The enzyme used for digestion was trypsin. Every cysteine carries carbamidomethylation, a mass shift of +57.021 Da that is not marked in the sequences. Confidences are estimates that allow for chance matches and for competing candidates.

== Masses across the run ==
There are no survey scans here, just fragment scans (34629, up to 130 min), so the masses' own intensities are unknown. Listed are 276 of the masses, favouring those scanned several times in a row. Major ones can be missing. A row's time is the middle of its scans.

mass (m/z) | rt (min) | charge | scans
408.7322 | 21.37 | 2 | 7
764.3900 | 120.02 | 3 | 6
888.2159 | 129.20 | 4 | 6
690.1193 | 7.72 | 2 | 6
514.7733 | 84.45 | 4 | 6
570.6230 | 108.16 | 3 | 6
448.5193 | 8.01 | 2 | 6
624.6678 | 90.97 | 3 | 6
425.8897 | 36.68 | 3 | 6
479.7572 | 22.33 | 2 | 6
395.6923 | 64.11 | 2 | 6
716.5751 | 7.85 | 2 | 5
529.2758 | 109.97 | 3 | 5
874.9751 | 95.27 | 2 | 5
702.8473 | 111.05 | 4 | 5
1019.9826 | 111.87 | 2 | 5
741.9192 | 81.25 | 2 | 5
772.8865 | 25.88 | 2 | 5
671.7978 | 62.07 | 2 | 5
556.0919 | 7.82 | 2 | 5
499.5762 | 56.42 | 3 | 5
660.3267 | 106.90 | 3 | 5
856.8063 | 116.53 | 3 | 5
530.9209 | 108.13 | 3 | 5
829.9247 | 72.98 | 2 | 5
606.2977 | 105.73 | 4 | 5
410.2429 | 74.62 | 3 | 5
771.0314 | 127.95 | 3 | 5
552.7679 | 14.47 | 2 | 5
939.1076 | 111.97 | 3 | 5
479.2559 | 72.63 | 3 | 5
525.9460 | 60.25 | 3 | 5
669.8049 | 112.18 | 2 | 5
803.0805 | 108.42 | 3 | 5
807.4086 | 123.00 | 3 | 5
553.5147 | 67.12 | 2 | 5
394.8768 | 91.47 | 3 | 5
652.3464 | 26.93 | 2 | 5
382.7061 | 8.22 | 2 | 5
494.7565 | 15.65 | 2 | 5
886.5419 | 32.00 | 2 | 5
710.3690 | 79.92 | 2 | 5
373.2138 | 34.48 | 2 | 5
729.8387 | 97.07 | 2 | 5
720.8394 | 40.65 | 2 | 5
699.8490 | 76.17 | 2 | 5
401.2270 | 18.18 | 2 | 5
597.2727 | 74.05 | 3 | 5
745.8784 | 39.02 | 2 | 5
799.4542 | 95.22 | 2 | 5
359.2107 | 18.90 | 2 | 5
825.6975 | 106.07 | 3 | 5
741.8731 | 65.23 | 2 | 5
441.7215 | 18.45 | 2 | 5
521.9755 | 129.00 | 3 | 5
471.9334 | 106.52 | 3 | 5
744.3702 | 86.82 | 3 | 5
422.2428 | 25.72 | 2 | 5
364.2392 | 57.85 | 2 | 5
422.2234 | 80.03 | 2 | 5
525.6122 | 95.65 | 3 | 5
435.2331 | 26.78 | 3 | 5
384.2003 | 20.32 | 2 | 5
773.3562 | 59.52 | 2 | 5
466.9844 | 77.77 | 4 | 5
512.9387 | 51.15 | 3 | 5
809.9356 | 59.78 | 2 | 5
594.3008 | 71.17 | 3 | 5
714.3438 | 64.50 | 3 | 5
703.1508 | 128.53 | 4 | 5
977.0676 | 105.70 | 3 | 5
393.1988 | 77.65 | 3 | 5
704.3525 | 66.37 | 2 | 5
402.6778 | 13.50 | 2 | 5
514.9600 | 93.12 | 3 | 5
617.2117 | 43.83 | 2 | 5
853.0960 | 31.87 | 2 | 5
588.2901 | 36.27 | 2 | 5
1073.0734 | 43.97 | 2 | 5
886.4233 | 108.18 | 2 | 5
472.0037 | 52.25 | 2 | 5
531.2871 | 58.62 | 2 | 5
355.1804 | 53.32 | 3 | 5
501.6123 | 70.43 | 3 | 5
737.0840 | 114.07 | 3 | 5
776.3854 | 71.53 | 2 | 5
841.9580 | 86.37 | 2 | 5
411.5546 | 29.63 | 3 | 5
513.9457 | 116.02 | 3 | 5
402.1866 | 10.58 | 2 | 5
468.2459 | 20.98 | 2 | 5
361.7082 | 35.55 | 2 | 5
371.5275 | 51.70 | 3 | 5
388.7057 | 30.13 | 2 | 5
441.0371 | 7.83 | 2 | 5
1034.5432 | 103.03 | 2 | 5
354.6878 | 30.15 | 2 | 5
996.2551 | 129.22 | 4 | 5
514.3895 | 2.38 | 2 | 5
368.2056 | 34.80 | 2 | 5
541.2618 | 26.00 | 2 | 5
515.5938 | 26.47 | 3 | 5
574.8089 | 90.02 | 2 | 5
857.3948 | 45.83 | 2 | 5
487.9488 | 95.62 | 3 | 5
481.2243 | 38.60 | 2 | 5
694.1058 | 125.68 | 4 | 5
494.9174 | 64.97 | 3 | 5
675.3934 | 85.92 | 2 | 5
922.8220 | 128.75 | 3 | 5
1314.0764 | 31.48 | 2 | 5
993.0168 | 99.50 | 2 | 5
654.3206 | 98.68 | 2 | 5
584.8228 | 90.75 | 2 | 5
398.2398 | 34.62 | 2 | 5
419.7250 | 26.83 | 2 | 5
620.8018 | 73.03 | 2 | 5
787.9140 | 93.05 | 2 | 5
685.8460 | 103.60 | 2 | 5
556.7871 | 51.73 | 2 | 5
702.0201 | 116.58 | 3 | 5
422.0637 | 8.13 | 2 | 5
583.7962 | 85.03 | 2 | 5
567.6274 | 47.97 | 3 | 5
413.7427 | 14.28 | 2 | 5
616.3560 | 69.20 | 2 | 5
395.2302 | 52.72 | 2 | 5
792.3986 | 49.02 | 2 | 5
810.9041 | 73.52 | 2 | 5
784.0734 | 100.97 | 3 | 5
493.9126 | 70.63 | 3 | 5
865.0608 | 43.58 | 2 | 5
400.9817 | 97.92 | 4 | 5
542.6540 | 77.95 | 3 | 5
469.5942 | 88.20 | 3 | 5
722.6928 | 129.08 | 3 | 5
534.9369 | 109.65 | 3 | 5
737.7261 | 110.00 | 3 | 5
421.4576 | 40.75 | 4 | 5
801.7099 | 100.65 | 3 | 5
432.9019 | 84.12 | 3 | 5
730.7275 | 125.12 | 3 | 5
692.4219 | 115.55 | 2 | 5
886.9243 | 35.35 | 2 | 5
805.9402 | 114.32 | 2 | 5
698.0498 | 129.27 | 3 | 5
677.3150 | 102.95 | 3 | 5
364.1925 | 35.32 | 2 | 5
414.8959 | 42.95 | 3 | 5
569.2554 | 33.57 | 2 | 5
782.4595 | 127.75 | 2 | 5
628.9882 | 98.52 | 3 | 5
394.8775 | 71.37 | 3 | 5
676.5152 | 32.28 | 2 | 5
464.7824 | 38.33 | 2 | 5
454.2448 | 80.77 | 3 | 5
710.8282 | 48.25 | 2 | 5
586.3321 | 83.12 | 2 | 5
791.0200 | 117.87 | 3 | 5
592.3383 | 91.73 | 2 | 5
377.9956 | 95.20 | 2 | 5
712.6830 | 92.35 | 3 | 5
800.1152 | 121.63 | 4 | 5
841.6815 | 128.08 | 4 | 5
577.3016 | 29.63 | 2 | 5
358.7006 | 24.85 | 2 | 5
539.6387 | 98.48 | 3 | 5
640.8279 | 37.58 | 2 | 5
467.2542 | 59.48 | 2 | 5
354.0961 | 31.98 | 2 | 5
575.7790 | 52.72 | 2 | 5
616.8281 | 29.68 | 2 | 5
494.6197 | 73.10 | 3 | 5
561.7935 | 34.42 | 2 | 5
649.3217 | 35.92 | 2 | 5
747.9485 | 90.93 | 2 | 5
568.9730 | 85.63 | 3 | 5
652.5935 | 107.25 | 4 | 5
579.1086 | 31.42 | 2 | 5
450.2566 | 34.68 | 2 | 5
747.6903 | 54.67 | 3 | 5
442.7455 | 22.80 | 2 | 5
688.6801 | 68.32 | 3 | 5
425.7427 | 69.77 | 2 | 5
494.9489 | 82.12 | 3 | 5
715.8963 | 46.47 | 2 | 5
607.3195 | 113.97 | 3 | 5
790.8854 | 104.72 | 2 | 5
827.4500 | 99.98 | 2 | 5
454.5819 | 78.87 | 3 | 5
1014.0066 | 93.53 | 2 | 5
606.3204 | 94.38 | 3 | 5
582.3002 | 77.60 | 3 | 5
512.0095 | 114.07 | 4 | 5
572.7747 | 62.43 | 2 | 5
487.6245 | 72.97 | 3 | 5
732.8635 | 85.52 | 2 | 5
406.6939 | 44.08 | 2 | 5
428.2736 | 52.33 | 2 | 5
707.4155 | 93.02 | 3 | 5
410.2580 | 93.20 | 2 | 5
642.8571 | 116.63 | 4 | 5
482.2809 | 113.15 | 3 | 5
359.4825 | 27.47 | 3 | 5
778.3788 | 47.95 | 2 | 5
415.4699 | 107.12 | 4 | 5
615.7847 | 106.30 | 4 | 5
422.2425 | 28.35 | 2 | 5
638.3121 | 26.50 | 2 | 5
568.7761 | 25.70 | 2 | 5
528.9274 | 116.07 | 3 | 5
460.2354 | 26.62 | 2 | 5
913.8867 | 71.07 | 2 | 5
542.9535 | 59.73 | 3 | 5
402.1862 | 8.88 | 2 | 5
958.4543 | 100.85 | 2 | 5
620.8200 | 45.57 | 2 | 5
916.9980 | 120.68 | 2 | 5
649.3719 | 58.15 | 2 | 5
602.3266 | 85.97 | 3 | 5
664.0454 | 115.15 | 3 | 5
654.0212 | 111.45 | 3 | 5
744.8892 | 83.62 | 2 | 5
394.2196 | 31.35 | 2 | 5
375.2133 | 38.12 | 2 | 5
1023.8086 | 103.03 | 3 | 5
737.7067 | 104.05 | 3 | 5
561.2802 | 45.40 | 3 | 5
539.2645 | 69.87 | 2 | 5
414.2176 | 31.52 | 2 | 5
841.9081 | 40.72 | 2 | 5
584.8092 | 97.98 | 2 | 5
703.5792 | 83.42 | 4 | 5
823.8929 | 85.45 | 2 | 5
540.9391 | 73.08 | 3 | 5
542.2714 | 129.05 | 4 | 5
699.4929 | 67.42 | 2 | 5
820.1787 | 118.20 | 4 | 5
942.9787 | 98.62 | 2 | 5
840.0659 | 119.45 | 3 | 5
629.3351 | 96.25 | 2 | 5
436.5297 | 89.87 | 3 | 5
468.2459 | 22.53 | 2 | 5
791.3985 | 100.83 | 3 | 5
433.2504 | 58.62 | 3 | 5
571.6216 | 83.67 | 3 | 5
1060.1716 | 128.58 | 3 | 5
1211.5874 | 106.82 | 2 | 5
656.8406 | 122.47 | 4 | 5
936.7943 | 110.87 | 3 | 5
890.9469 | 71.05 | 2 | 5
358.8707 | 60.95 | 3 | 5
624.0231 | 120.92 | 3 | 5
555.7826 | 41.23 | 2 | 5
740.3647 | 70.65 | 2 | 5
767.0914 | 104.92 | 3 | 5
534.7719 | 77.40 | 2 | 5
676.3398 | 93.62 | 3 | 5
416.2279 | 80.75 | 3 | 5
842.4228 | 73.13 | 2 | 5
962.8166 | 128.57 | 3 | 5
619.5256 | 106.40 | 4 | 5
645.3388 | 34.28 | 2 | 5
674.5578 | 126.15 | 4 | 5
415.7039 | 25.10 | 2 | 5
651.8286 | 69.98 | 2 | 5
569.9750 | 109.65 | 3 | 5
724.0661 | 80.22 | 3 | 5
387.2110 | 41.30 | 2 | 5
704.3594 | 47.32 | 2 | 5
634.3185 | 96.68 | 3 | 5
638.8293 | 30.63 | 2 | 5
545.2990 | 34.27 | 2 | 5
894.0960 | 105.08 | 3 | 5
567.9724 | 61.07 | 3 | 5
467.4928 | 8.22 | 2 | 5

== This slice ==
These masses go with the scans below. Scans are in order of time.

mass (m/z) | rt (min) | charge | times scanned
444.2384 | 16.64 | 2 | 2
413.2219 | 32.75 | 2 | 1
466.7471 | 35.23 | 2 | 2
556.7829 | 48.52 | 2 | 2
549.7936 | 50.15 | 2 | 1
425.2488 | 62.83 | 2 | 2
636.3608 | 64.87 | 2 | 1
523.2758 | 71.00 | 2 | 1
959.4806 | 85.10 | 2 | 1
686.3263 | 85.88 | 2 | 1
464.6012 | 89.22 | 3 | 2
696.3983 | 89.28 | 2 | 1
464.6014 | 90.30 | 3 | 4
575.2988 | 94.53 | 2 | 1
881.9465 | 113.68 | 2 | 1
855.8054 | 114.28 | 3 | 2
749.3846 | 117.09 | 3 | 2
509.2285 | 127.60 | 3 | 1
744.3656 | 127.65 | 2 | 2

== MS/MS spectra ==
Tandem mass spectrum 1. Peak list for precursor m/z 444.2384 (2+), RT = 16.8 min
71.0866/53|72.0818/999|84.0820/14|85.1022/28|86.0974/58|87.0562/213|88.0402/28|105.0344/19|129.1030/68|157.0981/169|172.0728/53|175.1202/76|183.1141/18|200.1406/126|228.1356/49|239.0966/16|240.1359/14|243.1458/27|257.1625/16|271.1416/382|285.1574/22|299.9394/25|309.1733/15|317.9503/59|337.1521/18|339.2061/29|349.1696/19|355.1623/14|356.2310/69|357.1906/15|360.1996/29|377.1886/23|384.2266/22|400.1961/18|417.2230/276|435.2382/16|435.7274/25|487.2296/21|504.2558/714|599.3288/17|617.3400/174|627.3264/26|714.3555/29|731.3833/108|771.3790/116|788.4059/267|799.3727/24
What it could be: {"VGNLSGGQR": "high"}
Fragment matches:
Imm-V	72.0818
Imm-L/I	86.0974
Imm-N	87.0562
a2	129.1030
b2	157.0981
int(GN)	172.0728
y1	175.1202
int(NL-CO)	200.1406
int(NL)	228.1356
a3	243.1458
b3	271.1416
int(GNL)	285.1574
y6²⁺	309.1733
a4	356.2310
y7-H2O²⁺	357.1906
y3	360.1996
b4	384.2266
y4-NH3	400.1961
y4	417.2230
precursor-H2O²⁺	435.2382
precursor-NH3²⁺	435.7274
y5-NH3	487.2296
y5	504.2558
y6-H2O	599.3288
y6	617.3400
y7-NH3	714.3555
y7	731.3833
y8-NH3	771.3790
y8	788.4059

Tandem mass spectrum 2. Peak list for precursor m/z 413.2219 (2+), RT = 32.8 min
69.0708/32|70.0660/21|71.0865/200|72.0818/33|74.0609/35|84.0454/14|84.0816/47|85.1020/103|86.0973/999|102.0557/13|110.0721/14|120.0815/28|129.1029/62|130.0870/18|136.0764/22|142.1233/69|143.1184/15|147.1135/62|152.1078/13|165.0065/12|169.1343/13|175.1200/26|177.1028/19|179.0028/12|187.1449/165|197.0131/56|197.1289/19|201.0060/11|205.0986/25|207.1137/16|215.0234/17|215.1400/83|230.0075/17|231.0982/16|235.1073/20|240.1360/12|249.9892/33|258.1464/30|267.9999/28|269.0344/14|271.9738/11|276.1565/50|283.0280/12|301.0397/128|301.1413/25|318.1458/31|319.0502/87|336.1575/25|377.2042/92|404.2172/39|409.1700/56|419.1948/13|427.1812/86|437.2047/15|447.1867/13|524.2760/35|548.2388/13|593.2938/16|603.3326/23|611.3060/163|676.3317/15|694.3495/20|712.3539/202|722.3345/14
What it could be: {"ITSFTEK": "high"}
Fragment matches:
Imm-T	74.0609
Imm-E-H2O	84.0454
Imm-K-NH3	84.0816
Imm-L/I	86.0973
Imm-E	102.0557
Imm-F	120.0815
y1-H2O	129.1029
y1-NH3	130.0870
y1	147.1135
a2	187.1449
b2-H2O	197.1289
int(SF-CO)	207.1137
b2	215.1400
int(TE)	231.0982
int(SF)	235.1073
y2-H2O	258.1464
y2	276.1565
int(TSF-H2O)	318.1458
int(TSF)	336.1575
y3	377.2042
precursor-H2O²⁺	404.2172
int(TSFT)	437.2047
y4	524.2760
y5-H2O	593.2938
y5	611.3060
y6-H2O	694.3495
y6	712.3539

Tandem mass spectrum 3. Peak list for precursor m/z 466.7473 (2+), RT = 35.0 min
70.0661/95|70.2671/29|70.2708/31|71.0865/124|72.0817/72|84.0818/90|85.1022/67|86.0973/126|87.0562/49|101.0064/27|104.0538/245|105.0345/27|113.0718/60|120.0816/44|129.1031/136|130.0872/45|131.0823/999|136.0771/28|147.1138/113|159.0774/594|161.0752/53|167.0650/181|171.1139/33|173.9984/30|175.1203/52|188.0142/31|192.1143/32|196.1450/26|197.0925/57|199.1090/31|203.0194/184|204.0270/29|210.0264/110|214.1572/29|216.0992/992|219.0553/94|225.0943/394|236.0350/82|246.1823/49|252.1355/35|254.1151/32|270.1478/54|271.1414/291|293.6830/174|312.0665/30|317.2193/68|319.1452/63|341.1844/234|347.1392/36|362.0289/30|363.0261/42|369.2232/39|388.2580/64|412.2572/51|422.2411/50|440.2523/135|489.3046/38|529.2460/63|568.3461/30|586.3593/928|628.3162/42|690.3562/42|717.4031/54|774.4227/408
What it could be: {"SAGMPTAAVK": "high"}
Fragment matches:
Imm-P	70.0661
Imm-V	72.0817
Imm-K-NH3	84.0818
Imm-M	104.0538
y1-H2O	129.1031
y1-NH3	130.0872
a2	131.0823
y1	147.1138
b2	159.0774
int(AV)	171.1139
int(PT)	199.1090
b3	216.0992
y2	246.1823
int(PTA-H2O)	252.1355
int(PTA)	270.1478
y6²⁺	293.6830
y3	317.2193
a4	319.1452
int(PTAA)	341.1844
b4	347.1392
y4	388.2580
int(PTAAV)	440.2523
y5	489.3046
y6-H2O	568.3461
y6	586.3593
y7	717.4031
y8	774.4227

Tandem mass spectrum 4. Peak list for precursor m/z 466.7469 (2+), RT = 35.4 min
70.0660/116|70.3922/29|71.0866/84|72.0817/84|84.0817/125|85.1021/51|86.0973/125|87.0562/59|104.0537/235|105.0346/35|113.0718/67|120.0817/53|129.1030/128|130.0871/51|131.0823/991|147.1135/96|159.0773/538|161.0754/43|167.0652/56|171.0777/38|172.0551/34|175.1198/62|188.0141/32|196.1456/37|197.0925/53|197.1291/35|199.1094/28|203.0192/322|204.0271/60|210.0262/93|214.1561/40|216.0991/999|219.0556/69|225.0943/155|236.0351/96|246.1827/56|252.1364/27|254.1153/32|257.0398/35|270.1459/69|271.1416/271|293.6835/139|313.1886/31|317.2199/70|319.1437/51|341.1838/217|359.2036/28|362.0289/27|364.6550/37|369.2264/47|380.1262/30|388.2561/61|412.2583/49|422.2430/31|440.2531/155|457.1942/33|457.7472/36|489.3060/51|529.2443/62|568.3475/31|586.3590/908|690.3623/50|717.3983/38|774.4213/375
The same precursor as scan 3 and at about the same time. The peaks in common include that scan's y2, y3, y4, y5, y6, y6²⁺, y7 and y8.
What it could be: {"SAGMPTAAVK": "high"}
Fragment matches:
Imm-P	70.0660
Imm-V	72.0817
Imm-K-NH3	84.0817
Imm-M	104.0537
y1-H2O	129.1030
y1-NH3	130.0871
a2	131.0823
y1	147.1135
b2	159.0773
int(PT)	199.1094
b3	216.0991
y2	246.1827
int(PTA-H2O)	252.1364
int(PTA)	270.1459
y6²⁺	293.6835
y3	317.2199
int(PTAA)	341.1838
y7²⁺	359.2036
y4	388.2561
int(PTAAV)	440.2531
precursor-H2O²⁺	457.7472
y5	489.3060
y6-H2O	568.3475
y6	586.3590
y7	717.3983
y8	774.4213

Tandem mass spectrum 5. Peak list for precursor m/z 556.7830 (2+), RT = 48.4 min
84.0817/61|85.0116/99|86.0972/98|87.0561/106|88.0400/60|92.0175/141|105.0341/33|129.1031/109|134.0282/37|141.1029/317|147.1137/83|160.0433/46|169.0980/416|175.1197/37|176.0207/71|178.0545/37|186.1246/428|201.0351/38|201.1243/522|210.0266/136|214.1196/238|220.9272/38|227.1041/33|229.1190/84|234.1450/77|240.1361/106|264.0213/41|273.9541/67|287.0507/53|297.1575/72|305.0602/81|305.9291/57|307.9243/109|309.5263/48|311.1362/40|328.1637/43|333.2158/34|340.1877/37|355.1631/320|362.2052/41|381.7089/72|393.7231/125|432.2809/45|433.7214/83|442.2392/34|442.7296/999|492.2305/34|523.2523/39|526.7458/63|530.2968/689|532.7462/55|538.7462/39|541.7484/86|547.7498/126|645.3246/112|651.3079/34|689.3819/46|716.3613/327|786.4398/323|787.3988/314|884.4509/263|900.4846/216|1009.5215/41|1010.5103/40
What it could be: {"DLPAADPAQSK": "high"}
Fragment matches:
Imm-K-NH3	84.0817
Imm-L/I	86.0972
a1	88.0400
y1-H2O	129.1031
int(PA-CO)	141.1029
y1	147.1137
int(PA)	169.0980
a2	201.1243
b2	229.1190
y2	234.1450
int(PAA)	240.1361
int(PAQ)	297.1575
int(PAAD)	355.1631
y3	362.2052
y9-H2O²⁺	433.7214
y9²⁺	442.7296
int(PAADPA)	523.2523
y5	530.2968
y6	645.3246
y7	716.3613
y8	787.3988
y9	884.4509

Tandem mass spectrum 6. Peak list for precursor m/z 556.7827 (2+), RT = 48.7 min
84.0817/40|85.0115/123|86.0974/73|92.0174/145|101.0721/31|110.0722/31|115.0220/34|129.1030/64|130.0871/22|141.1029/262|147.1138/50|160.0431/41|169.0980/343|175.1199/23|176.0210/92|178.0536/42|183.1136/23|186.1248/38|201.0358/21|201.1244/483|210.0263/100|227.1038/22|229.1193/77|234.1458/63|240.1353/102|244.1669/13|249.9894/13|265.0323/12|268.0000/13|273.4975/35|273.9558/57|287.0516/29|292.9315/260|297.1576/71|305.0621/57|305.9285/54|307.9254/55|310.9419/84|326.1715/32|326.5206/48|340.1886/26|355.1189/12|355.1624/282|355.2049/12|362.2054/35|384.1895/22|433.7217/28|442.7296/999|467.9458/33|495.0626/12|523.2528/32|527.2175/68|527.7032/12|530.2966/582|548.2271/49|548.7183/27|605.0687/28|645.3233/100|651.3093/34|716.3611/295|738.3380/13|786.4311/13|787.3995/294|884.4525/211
Same precursor as scan 5 and at about the same time. Recurring here: scan 5's y2, y3, y5, y6, y7, y8, y9 and y9²⁺.
What it could be: {"DLPAADPAQSK": "high"}
Fragment matches:
Imm-K-NH3	84.0817
Imm-L/I	86.0974
Imm-Q	101.0721
y1-H2O	129.1030
y1-NH3	130.0871
int(PA-CO)	141.1029
y1	147.1138
int(PA)	169.0980
a2	201.1244
b2	229.1193
y2	234.1458
int(PAA)	240.1353
int(PAQ)	297.1576
b3	326.1715
int(PAAD)	355.1624
y3	362.2054
int(PAQS)	384.1895
y9-H2O²⁺	433.7217
y9²⁺	442.7296
int(PAADPA)	523.2528
y5	530.2966
y6	645.3233
y7	716.3611
y8	787.3995
y9	884.4525

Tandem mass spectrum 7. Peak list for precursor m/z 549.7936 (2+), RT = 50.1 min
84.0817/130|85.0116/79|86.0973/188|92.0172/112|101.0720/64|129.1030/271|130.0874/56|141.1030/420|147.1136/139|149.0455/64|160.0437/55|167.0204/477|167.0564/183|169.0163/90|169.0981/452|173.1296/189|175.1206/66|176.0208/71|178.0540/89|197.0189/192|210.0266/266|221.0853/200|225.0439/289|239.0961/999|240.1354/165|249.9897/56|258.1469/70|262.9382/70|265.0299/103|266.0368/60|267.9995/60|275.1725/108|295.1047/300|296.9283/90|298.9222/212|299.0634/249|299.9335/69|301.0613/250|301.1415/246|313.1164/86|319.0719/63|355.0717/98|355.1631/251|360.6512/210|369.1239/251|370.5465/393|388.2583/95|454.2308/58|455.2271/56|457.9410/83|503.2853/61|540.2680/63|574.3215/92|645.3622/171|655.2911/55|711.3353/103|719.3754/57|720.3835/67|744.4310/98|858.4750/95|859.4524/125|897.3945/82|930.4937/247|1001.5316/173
What it could be: {"PAADVAADIQK": "high"}
Fragment matches:
Imm-K-NH3	84.0817
Imm-L/I	86.0973
Imm-Q	101.0720
y1-H2O	129.1030
y1-NH3	130.0874
a2	141.1030
y1	147.1136
b2	169.0981
b3	240.1354
y2-NH3	258.1469
y2	275.1725
b4	355.1631
y3	388.2583
b5	454.2308
y4	503.2853
y5	574.3215
y6	645.3622
b8	711.3353
y7	744.4310
y8	859.4524
y9	930.4937
y10	1001.5316

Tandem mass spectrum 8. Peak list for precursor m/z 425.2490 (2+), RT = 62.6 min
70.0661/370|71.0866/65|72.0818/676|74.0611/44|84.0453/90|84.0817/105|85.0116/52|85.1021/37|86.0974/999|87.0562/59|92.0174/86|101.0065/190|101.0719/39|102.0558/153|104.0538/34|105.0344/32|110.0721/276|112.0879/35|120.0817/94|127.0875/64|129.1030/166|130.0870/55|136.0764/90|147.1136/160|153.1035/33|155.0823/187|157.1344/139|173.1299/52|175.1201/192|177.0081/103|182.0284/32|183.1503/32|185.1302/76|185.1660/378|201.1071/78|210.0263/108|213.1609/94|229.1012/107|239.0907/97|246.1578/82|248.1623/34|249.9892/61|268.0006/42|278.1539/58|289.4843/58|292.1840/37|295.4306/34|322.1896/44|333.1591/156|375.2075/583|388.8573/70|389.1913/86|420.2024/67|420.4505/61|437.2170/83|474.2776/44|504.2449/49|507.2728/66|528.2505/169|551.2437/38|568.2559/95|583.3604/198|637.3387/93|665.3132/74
What it could be: {"VLYVPMK": "high"}
Fragment matches:
Imm-P	70.0661
Imm-V	72.0818
Imm-K-NH3	84.0817
Imm-L/I	86.0974
Imm-M	104.0538
y1-H2O	129.1030
y1-NH3	130.0870
Imm-Y	136.0764
y1	147.1136
a2	185.1660
int(PM-CO)	201.1071
b2	213.1609
int(PM)	229.1012
y2	278.1539
y3	375.2075
y4	474.2776
y5	637.3387

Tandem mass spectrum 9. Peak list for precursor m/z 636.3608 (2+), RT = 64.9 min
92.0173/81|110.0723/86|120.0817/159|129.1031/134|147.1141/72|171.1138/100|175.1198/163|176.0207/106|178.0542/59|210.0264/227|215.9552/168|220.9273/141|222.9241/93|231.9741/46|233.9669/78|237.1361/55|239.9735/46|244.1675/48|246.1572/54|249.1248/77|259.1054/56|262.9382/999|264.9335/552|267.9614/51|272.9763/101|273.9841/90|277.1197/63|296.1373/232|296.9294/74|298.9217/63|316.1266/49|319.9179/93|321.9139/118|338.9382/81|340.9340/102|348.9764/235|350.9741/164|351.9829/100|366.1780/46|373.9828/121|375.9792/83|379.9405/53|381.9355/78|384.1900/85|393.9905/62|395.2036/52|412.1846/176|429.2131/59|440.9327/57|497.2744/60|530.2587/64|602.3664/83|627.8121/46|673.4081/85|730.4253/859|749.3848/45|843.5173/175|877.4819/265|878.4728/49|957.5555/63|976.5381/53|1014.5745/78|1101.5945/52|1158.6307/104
What it could be: {"IGSGNIGATNVLR": "fairly high"}
Fragment matches:
b2	171.1138
y1	175.1198
int(SGN)	259.1054
int(GSGN)	316.1266
b5-NH3	412.1846
b5	429.2131
y5	602.3664
y6	673.4081
y7	730.4253
y8	843.5173
y9	957.5555
y10	1014.5745
y12	1158.6307

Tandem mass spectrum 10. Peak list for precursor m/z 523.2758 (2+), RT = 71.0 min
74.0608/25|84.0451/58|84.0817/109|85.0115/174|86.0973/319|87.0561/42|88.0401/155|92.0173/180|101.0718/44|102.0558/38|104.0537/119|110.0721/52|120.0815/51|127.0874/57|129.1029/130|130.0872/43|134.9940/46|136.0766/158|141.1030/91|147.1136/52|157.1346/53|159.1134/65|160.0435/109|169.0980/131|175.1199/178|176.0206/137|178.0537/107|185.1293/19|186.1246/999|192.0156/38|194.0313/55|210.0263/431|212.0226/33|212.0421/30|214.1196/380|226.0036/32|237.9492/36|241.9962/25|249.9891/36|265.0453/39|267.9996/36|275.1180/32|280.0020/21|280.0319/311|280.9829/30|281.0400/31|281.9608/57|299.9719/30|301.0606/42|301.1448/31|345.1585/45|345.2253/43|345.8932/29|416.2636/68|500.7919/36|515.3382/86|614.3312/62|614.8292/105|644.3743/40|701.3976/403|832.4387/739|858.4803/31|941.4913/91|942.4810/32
What it could be: {"NVMGEVAGIR": "high"}
Fragment matches:
Imm-E-H2O	84.0451
Imm-L/I	86.0973
a1	87.0561
Imm-E	102.0558
Imm-M	104.0537
y1	175.1199
a2	186.1246
b2	214.1196
b3	345.1585
y3	345.2253
y4	416.2636
y6	644.3743
y7	701.3976
y8	832.4387

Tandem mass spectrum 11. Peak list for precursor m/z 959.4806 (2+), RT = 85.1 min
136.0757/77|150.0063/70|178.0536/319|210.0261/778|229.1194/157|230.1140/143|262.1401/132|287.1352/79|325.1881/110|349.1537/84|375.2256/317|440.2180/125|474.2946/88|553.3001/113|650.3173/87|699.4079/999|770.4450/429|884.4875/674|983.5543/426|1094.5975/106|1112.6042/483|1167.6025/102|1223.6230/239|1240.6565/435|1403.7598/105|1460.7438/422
What it could be: {"LDTQGYQEVNAPQVLDK": "high"}
Fragment matches:
Imm-Y	136.0757
b2	229.1194
int(TQ)	230.1140
y2	262.1401
int(TQG)	287.1352
int(PQV)	325.1881
int(QGY)	349.1537
y3	375.2256
b4-H2O	440.2180
y4	474.2946
int(PQVLD)	553.3001
y6	699.4079
y7	770.4450
y8	884.4875
y9	983.5543
y10-H2O	1094.5975
y10	1112.6042
y11-NH3	1223.6230
y11	1240.6565
y13	1460.7438

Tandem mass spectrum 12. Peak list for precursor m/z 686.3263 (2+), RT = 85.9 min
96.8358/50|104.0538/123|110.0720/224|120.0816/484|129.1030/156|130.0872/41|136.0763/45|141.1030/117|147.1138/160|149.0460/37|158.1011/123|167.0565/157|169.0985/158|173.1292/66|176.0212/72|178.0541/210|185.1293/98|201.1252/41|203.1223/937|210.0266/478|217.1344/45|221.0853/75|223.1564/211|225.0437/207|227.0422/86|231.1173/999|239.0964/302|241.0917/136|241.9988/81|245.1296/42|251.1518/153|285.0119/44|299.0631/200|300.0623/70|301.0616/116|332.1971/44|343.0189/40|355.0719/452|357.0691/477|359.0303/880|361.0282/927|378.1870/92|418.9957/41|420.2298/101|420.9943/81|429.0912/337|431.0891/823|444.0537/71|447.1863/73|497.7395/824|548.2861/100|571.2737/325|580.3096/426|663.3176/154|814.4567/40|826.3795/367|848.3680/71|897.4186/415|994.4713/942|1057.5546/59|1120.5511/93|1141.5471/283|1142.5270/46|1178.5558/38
What it could be: {"MVFPAYDQCIK": "high"}
Fragment matches:
Imm-M	104.0538
Imm-F	120.0816
y1-H2O	129.1030
y1-NH3	130.0872
Imm-Y	136.0763
int(PA-CO)	141.1030
y1	147.1138
int(PA)	169.0985
a2	203.1223
int(FP-CO)	217.1344
b2	231.1173
int(FP)	245.1296
b3	378.1870
y3	420.2298
int(PAYD)	447.1863
y8²⁺	497.7395
y4	548.2861
y9²⁺	571.2737
y5	663.3176
y6	826.3795
y7	897.4186
y8	994.4713
y9	1141.5471

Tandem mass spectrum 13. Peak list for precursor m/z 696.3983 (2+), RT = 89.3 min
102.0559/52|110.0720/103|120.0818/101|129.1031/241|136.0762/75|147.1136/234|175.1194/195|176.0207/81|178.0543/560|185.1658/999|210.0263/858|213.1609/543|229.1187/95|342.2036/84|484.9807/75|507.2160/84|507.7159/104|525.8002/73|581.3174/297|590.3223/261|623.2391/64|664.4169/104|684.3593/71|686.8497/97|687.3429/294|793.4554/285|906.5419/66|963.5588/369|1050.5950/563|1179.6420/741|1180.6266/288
What it could be: {"LVESGIETFIKR": "high"}
Fragment matches:
Imm-E	102.0559
Imm-F	120.0818
y1	175.1194
a2	185.1658
b2	213.1609
int(VE)	229.1187
b3	342.2036
y9²⁺	525.8002
y10-H2O²⁺	581.3174
y10²⁺	590.3223
y5	664.4169
y6	793.4554
y7	906.5419
y8	963.5588
y9	1050.5950
y10	1179.6420

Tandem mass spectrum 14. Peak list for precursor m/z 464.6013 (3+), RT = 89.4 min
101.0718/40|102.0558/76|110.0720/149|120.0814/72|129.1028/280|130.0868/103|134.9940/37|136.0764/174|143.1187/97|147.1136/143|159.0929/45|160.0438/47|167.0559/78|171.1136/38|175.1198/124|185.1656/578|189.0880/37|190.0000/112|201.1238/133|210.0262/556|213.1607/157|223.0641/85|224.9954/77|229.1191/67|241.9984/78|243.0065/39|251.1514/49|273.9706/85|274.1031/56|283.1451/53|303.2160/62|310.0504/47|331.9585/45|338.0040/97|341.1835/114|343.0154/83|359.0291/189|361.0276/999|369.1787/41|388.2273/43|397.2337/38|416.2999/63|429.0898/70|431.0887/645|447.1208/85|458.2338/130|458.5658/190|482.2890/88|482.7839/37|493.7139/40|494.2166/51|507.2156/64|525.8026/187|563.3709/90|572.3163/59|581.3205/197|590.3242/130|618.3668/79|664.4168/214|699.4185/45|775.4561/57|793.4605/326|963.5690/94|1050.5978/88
The same neutral mass as scan 13, at another charge and at about the same time. Recurring here: scan 13's b2, y1, y5, y6, y8, y9, y9²⁺ and y10²⁺.
What it could be: {"LVESGIETFIKR": "high"}
Fragment matches:
Imm-E	102.0558
Imm-F	120.0814
y1	175.1198
a2	185.1656
b2	213.1607
int(ESG)	274.1031
y2	303.2160
y6-H2O²⁺	388.2273
y6²⁺	397.2337
y3	416.2999
y8²⁺	482.2890
y9²⁺	525.8026
y4	563.3709
y10²⁺	590.3242
y5	664.4168
y6-H2O	775.4561
y6	793.4605
y8	963.5690
y9	1050.5978

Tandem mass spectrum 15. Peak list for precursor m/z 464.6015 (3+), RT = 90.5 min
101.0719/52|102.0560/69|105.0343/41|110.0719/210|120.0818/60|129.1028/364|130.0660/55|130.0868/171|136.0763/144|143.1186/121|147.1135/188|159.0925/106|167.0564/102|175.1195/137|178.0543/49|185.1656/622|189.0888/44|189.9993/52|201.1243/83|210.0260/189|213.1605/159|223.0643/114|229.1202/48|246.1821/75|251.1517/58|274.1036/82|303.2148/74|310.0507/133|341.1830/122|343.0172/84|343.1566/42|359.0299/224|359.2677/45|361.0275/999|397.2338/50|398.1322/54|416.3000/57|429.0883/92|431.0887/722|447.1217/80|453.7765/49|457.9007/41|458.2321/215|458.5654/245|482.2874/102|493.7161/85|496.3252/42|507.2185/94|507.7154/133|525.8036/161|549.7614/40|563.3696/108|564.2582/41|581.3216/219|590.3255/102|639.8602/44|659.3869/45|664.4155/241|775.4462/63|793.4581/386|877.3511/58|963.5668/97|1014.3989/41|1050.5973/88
The same precursor as scan 14. The peaks in common include that scan's y5, y6, y6²⁺, y8, y8²⁺, y9, y9²⁺ and y10²⁺.
What it could be: {"LVESGIETFIKR": "high"}
Fragment matches:
Imm-E	102.0560
Imm-F	120.0818
y1	175.1195
a2	185.1656
b2	213.1605
int(ESG)	274.1036
y2	303.2148
y6²⁺	397.2338
y3	416.3000
y7²⁺	453.7765
y8²⁺	482.2874
y9²⁺	525.8036
y4	563.3696
y10²⁺	590.3255
y11²⁺	639.8602
y5	664.4155
y6-H2O	775.4462
y6	793.4581
y8	963.5668
y9	1050.5973

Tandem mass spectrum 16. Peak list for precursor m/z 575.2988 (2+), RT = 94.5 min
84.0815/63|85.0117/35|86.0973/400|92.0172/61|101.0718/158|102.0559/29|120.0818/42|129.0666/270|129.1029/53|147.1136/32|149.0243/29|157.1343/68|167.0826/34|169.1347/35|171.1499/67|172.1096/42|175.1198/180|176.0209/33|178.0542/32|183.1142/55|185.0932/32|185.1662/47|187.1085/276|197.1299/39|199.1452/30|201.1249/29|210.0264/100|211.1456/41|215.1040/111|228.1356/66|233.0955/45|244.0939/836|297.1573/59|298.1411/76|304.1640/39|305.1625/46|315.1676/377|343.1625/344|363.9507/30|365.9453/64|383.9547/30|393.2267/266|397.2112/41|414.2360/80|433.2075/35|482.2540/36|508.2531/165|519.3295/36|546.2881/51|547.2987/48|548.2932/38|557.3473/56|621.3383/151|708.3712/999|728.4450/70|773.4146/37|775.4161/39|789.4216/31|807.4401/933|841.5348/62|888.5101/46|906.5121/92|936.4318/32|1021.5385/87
What it could be: {"GADVVSLDAFR": "high"}
Fragment matches:
Imm-L/I	86.0973
a2	101.0718
Imm-F	120.0818
b2	129.0666
int(VV-CO)	171.1499
y1	175.1198
int(SL-H2O)	183.1142
int(VS)	187.1085
int(VV)	199.1452
int(SL)	201.1249
int(DV)	215.1040
b3	244.0939
y2-NH3	305.1625
a4	315.1676
b4	343.1625
y3	393.2267
y4	508.2531
y5	621.3383
y6	708.3712
y7	807.4401
y8	906.5121
y9	1021.5385

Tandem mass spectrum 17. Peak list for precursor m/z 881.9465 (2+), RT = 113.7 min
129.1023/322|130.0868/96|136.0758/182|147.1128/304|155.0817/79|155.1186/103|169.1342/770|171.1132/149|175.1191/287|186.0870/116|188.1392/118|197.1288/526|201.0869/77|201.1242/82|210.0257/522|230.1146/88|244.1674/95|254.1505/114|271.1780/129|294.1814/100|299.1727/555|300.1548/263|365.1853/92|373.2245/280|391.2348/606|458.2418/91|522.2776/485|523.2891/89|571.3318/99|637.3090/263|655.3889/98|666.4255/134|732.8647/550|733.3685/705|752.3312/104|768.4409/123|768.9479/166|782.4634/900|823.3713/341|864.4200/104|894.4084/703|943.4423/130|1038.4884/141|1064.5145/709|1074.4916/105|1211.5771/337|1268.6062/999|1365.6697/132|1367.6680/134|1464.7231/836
What it could be: {"IGQPVGFGIAADDMPFK": "high"}
Fragment matches:
y1-H2O	129.1023
y1-NH3	130.0868
y1	147.1128
int(PV-CO)	169.1342
b2	171.1132
int(GQ)	186.0870
int(PV)	197.1288
int(PVG)	254.1505
a3	271.1780
y2	294.1814
b3	299.1727
y3-H2O	373.2245
y3	391.2348
int(PVGFG)	458.2418
y4	522.2776
y5	637.3090
y14²⁺	732.8647
y14²⁺ iso1	733.3685
y6	752.3312
y7	823.3713
y8	894.4084
y10	1064.5145
y11	1211.5771
y12	1268.6062
y13	1367.6680
y14	1464.7231

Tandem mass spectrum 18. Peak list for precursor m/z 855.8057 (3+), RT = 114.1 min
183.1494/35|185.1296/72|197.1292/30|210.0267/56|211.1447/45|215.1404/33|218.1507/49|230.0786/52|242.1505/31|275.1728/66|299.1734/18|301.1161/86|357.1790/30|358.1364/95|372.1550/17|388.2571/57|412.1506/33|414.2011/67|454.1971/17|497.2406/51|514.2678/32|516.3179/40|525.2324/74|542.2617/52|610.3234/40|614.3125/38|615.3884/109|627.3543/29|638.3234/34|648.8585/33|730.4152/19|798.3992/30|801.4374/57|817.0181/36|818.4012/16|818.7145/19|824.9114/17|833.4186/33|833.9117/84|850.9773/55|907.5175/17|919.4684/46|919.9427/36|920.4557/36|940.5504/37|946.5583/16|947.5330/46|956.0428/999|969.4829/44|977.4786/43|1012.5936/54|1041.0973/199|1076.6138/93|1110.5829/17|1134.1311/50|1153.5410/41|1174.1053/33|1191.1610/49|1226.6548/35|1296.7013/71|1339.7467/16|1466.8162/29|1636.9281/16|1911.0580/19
What it could be: {"LANDAGIPIVYVNREPIDVGALGAK": "high"}
Fragment matches:
int(IP-CO)	183.1494
b2	185.1296
int(IP)	211.1447
y2	218.1507
int(ND)	230.0786
int(AGI)	242.1505
y3	275.1728
b3	299.1734
int(AND)	301.1161
int(DAGI)	357.1790
int(NDAG)	358.1364
int(ANDA)	372.1550
y4	388.2571
b4	414.2011
a6	514.2678
y6	516.3179
b6-NH3	525.2324
b6	542.2617
y7	615.3884
b7-NH3	638.3234
y8	730.4152
y15²⁺	801.4374
y16²⁺	850.9773
y17²⁺	907.5175
y10	940.5504
b10-NH3	947.5330
y18²⁺	956.0428
y19²⁺	1012.5936
y20²⁺	1041.0973
y21²⁺	1076.6138
b11-NH3	1110.5829
y22²⁺	1134.1311
y23²⁺	1191.1610
y13	1339.7467
y18	1911.0580

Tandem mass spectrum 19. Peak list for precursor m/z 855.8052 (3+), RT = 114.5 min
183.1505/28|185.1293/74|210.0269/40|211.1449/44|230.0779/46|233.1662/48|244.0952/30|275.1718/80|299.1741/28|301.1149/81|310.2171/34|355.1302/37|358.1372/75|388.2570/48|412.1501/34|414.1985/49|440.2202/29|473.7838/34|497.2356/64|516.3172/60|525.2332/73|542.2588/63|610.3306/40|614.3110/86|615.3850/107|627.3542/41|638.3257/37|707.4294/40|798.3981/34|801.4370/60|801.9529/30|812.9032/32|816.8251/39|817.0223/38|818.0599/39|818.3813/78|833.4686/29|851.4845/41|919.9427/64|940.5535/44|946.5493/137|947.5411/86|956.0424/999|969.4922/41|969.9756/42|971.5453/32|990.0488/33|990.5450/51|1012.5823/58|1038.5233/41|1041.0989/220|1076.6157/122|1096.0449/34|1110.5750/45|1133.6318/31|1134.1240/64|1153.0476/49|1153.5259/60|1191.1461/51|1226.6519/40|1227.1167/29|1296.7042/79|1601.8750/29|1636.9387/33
The same precursor as scan 18 and at about the same time. The peaks in common include that scan's y10, y15²⁺, y18²⁺, y19²⁺, y20²⁺, y21²⁺, y22²⁺ and y23²⁺.
What it could be: {"LANDAGIPIVYVNREPIDVGALGAK": "high"}
Fragment matches:
int(IP-CO)	183.1505
b2	185.1293
int(IP)	211.1449
int(ND)	230.0779
int(DAG)	244.0952
y3	275.1718
b3	299.1741
int(AND)	301.1149
int(NDAG)	358.1372
y4	388.2570
b4	414.1985
y6	516.3172
b6-NH3	525.2332
b6	542.2588
y7	615.3850
b7-NH3	638.3257
y15²⁺	801.4370
y10	940.5535
b10-H2O	946.5493
y18-NH3²⁺	947.5411
y18²⁺	956.0424
y19²⁺	1012.5823
y20²⁺	1041.0989
y21²⁺	1076.6157
b11-NH3	1110.5750
y22²⁺	1134.1240
y23²⁺	1191.1461
y24²⁺	1226.6519
y15	1601.8750

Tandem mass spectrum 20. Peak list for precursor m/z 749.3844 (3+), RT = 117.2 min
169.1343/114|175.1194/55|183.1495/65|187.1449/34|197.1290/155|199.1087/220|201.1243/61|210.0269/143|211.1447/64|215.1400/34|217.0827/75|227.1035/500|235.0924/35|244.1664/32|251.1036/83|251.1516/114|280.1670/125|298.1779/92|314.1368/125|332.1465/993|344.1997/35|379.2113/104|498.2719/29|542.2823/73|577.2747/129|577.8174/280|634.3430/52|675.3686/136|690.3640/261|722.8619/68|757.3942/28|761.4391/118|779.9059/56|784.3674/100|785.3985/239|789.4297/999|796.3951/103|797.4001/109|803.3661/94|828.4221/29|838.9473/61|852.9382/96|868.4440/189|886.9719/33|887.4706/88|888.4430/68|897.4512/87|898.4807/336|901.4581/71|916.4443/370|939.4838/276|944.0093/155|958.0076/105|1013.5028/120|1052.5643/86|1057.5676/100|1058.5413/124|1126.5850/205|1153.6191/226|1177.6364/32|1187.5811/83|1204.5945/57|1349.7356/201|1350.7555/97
What it could be: {"TGRFDIVPGDEKEFIPLPES": "high"}
Fragment matches:
y2-H2O	217.0827
y2	235.0924
y3-H2O	314.1368
y3	332.1465
y5	542.2823
b5	577.2747
b6	690.3640
b13²⁺	722.8619
a7	761.4391
b7	789.4297
b14²⁺	796.3951
b15²⁺	852.9382
b16²⁺	901.4581
b17²⁺	958.0076
b10	1058.5413
b11	1187.5811

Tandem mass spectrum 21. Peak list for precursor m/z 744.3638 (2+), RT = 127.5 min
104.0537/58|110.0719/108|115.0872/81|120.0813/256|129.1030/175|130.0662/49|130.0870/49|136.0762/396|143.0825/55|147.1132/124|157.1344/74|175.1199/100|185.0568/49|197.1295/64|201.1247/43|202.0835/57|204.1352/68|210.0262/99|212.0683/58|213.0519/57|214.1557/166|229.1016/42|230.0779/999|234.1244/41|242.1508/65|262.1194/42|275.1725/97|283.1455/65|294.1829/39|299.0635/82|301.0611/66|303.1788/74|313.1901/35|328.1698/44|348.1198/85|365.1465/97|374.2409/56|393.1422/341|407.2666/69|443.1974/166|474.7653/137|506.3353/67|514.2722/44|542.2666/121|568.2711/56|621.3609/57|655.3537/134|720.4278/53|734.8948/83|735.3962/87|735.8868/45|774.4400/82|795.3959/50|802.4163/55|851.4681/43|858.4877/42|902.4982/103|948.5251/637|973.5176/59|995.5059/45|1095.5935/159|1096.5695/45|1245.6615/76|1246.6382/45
What it could be: {"DNYFPMVDVLFK": "high"}
Fragment matches:
Imm-M	104.0537
Imm-F	120.0813
y1-H2O	129.1030
y1-NH3	130.0870
Imm-Y	136.0762
y1	147.1132
a2	202.0835
b2-H2O	212.0683
b2-NH3	213.0519
int(PM)	229.1016
b2	230.0779
y2	294.1829
int(PMV)	328.1698
a3	365.1465
b3	393.1422
y3	407.2666
int(PMVD)	443.1974
y8²⁺	474.7653
y4	506.3353
int(PMVDV)	542.2666
y5	621.3609
int(PMVDVL)	655.3537
y6	720.4278
y7	851.4681
y8	948.5251
y9	1095.5935

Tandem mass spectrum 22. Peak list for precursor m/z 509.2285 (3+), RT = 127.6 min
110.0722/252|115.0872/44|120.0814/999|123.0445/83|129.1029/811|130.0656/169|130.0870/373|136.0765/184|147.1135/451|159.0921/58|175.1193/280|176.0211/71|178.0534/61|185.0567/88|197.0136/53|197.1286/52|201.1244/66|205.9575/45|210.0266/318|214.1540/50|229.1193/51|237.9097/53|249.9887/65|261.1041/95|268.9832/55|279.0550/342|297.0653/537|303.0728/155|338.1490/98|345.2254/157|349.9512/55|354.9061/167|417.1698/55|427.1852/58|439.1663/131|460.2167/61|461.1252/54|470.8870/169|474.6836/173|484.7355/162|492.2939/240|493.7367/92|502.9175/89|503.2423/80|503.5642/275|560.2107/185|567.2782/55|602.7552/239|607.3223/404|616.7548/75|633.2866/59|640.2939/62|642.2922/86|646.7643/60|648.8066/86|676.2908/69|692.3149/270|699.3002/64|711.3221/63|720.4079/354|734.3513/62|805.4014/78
What it could be: {"DNYFPMVDVLFK plus a calcium ion in place of two protons (+37.947 Da), site not determined": "low"}
Fragment matches:
Imm-F	120.0814
y1-H2O	129.1029
y1-NH3	130.0870
Imm-Y	136.0765
y1	147.1135
y11³⁺	470.8870
y8-H2O²⁺	484.7355
y8²⁺	493.7367
y9²⁺	567.2782
y10-NH3²⁺	640.2939
y5-NH3	642.2922
y10²⁺	648.8066

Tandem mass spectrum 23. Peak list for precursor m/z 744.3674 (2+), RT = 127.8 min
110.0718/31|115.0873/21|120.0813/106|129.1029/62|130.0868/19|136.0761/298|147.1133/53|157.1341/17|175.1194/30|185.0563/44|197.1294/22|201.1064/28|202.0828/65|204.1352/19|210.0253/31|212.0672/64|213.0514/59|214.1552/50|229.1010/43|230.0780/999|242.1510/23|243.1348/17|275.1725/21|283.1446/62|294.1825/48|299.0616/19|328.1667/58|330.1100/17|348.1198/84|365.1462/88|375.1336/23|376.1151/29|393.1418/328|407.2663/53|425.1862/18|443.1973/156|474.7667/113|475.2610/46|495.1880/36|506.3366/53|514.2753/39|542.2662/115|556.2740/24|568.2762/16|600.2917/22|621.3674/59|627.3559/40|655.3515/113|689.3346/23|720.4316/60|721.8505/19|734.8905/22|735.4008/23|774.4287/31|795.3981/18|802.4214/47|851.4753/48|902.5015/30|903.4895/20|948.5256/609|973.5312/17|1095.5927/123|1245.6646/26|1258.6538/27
Same precursor as scan 21 and at about the same time. Recurring here: that scan's y3, y4, y5, y6, y7, y8, y8²⁺ and y9.
What it could be: {"DNYFPMVDVLFK": "high"}
Fragment matches:
Imm-F	120.0813
y1-H2O	129.1029
y1-NH3	130.0868
Imm-Y	136.0761
y1	147.1133
int(PM-CO)	201.1064
a2	202.0828
b2-H2O	212.0672
b2-NH3	213.0514
int(PM)	229.1010
b2	230.0780
y2	294.1825
a3	365.1462
b3-H2O	375.1336
b3-NH3	376.1151
b3	393.1418
y3	407.2663
int(NYF)	425.1862
int(PMVD)	443.1973
y8²⁺	474.7667
y4	506.3366
int(PMVDV)	542.2662
y5	621.3674
int(PMVDVL)	655.3515
y6	720.4316
y7	851.4753
y8	948.5256
y9	1095.5927
y10	1258.6538

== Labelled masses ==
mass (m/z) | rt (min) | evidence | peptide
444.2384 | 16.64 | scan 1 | VGNLSGGQR
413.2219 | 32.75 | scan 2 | ITSFTEK
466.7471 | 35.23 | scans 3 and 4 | SAGMPTAAVK
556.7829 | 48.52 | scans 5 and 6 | DLPAADPAQSK
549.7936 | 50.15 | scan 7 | PAADVAADIQK
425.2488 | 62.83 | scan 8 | VLYVPMK
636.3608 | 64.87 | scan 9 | IGSGNIGATNVLR
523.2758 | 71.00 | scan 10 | NVMGEVAGIR
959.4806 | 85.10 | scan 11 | LDTQGYQEVNAPQVLDK
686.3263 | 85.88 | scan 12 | MVFPAYDQCIK
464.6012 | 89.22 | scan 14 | LVESGIETFIKR
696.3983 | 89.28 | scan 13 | LVESGIETFIKR
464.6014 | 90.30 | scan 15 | LVESGIETFIKR
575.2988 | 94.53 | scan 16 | GADVVSLDAFR
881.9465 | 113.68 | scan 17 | IGQPVGFGIAADDMPFK
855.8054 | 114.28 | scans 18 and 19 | LANDAGIPIVYVNREPIDVGALGAK
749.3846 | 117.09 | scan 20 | TGRFDIVPGDEKEFIPLPES
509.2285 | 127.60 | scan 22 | DNYFPMVDVLFK + a calcium ion in place of two protons (+37.947 Da) (site open) (only a guess)
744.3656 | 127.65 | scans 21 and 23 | DNYFPMVDVLFK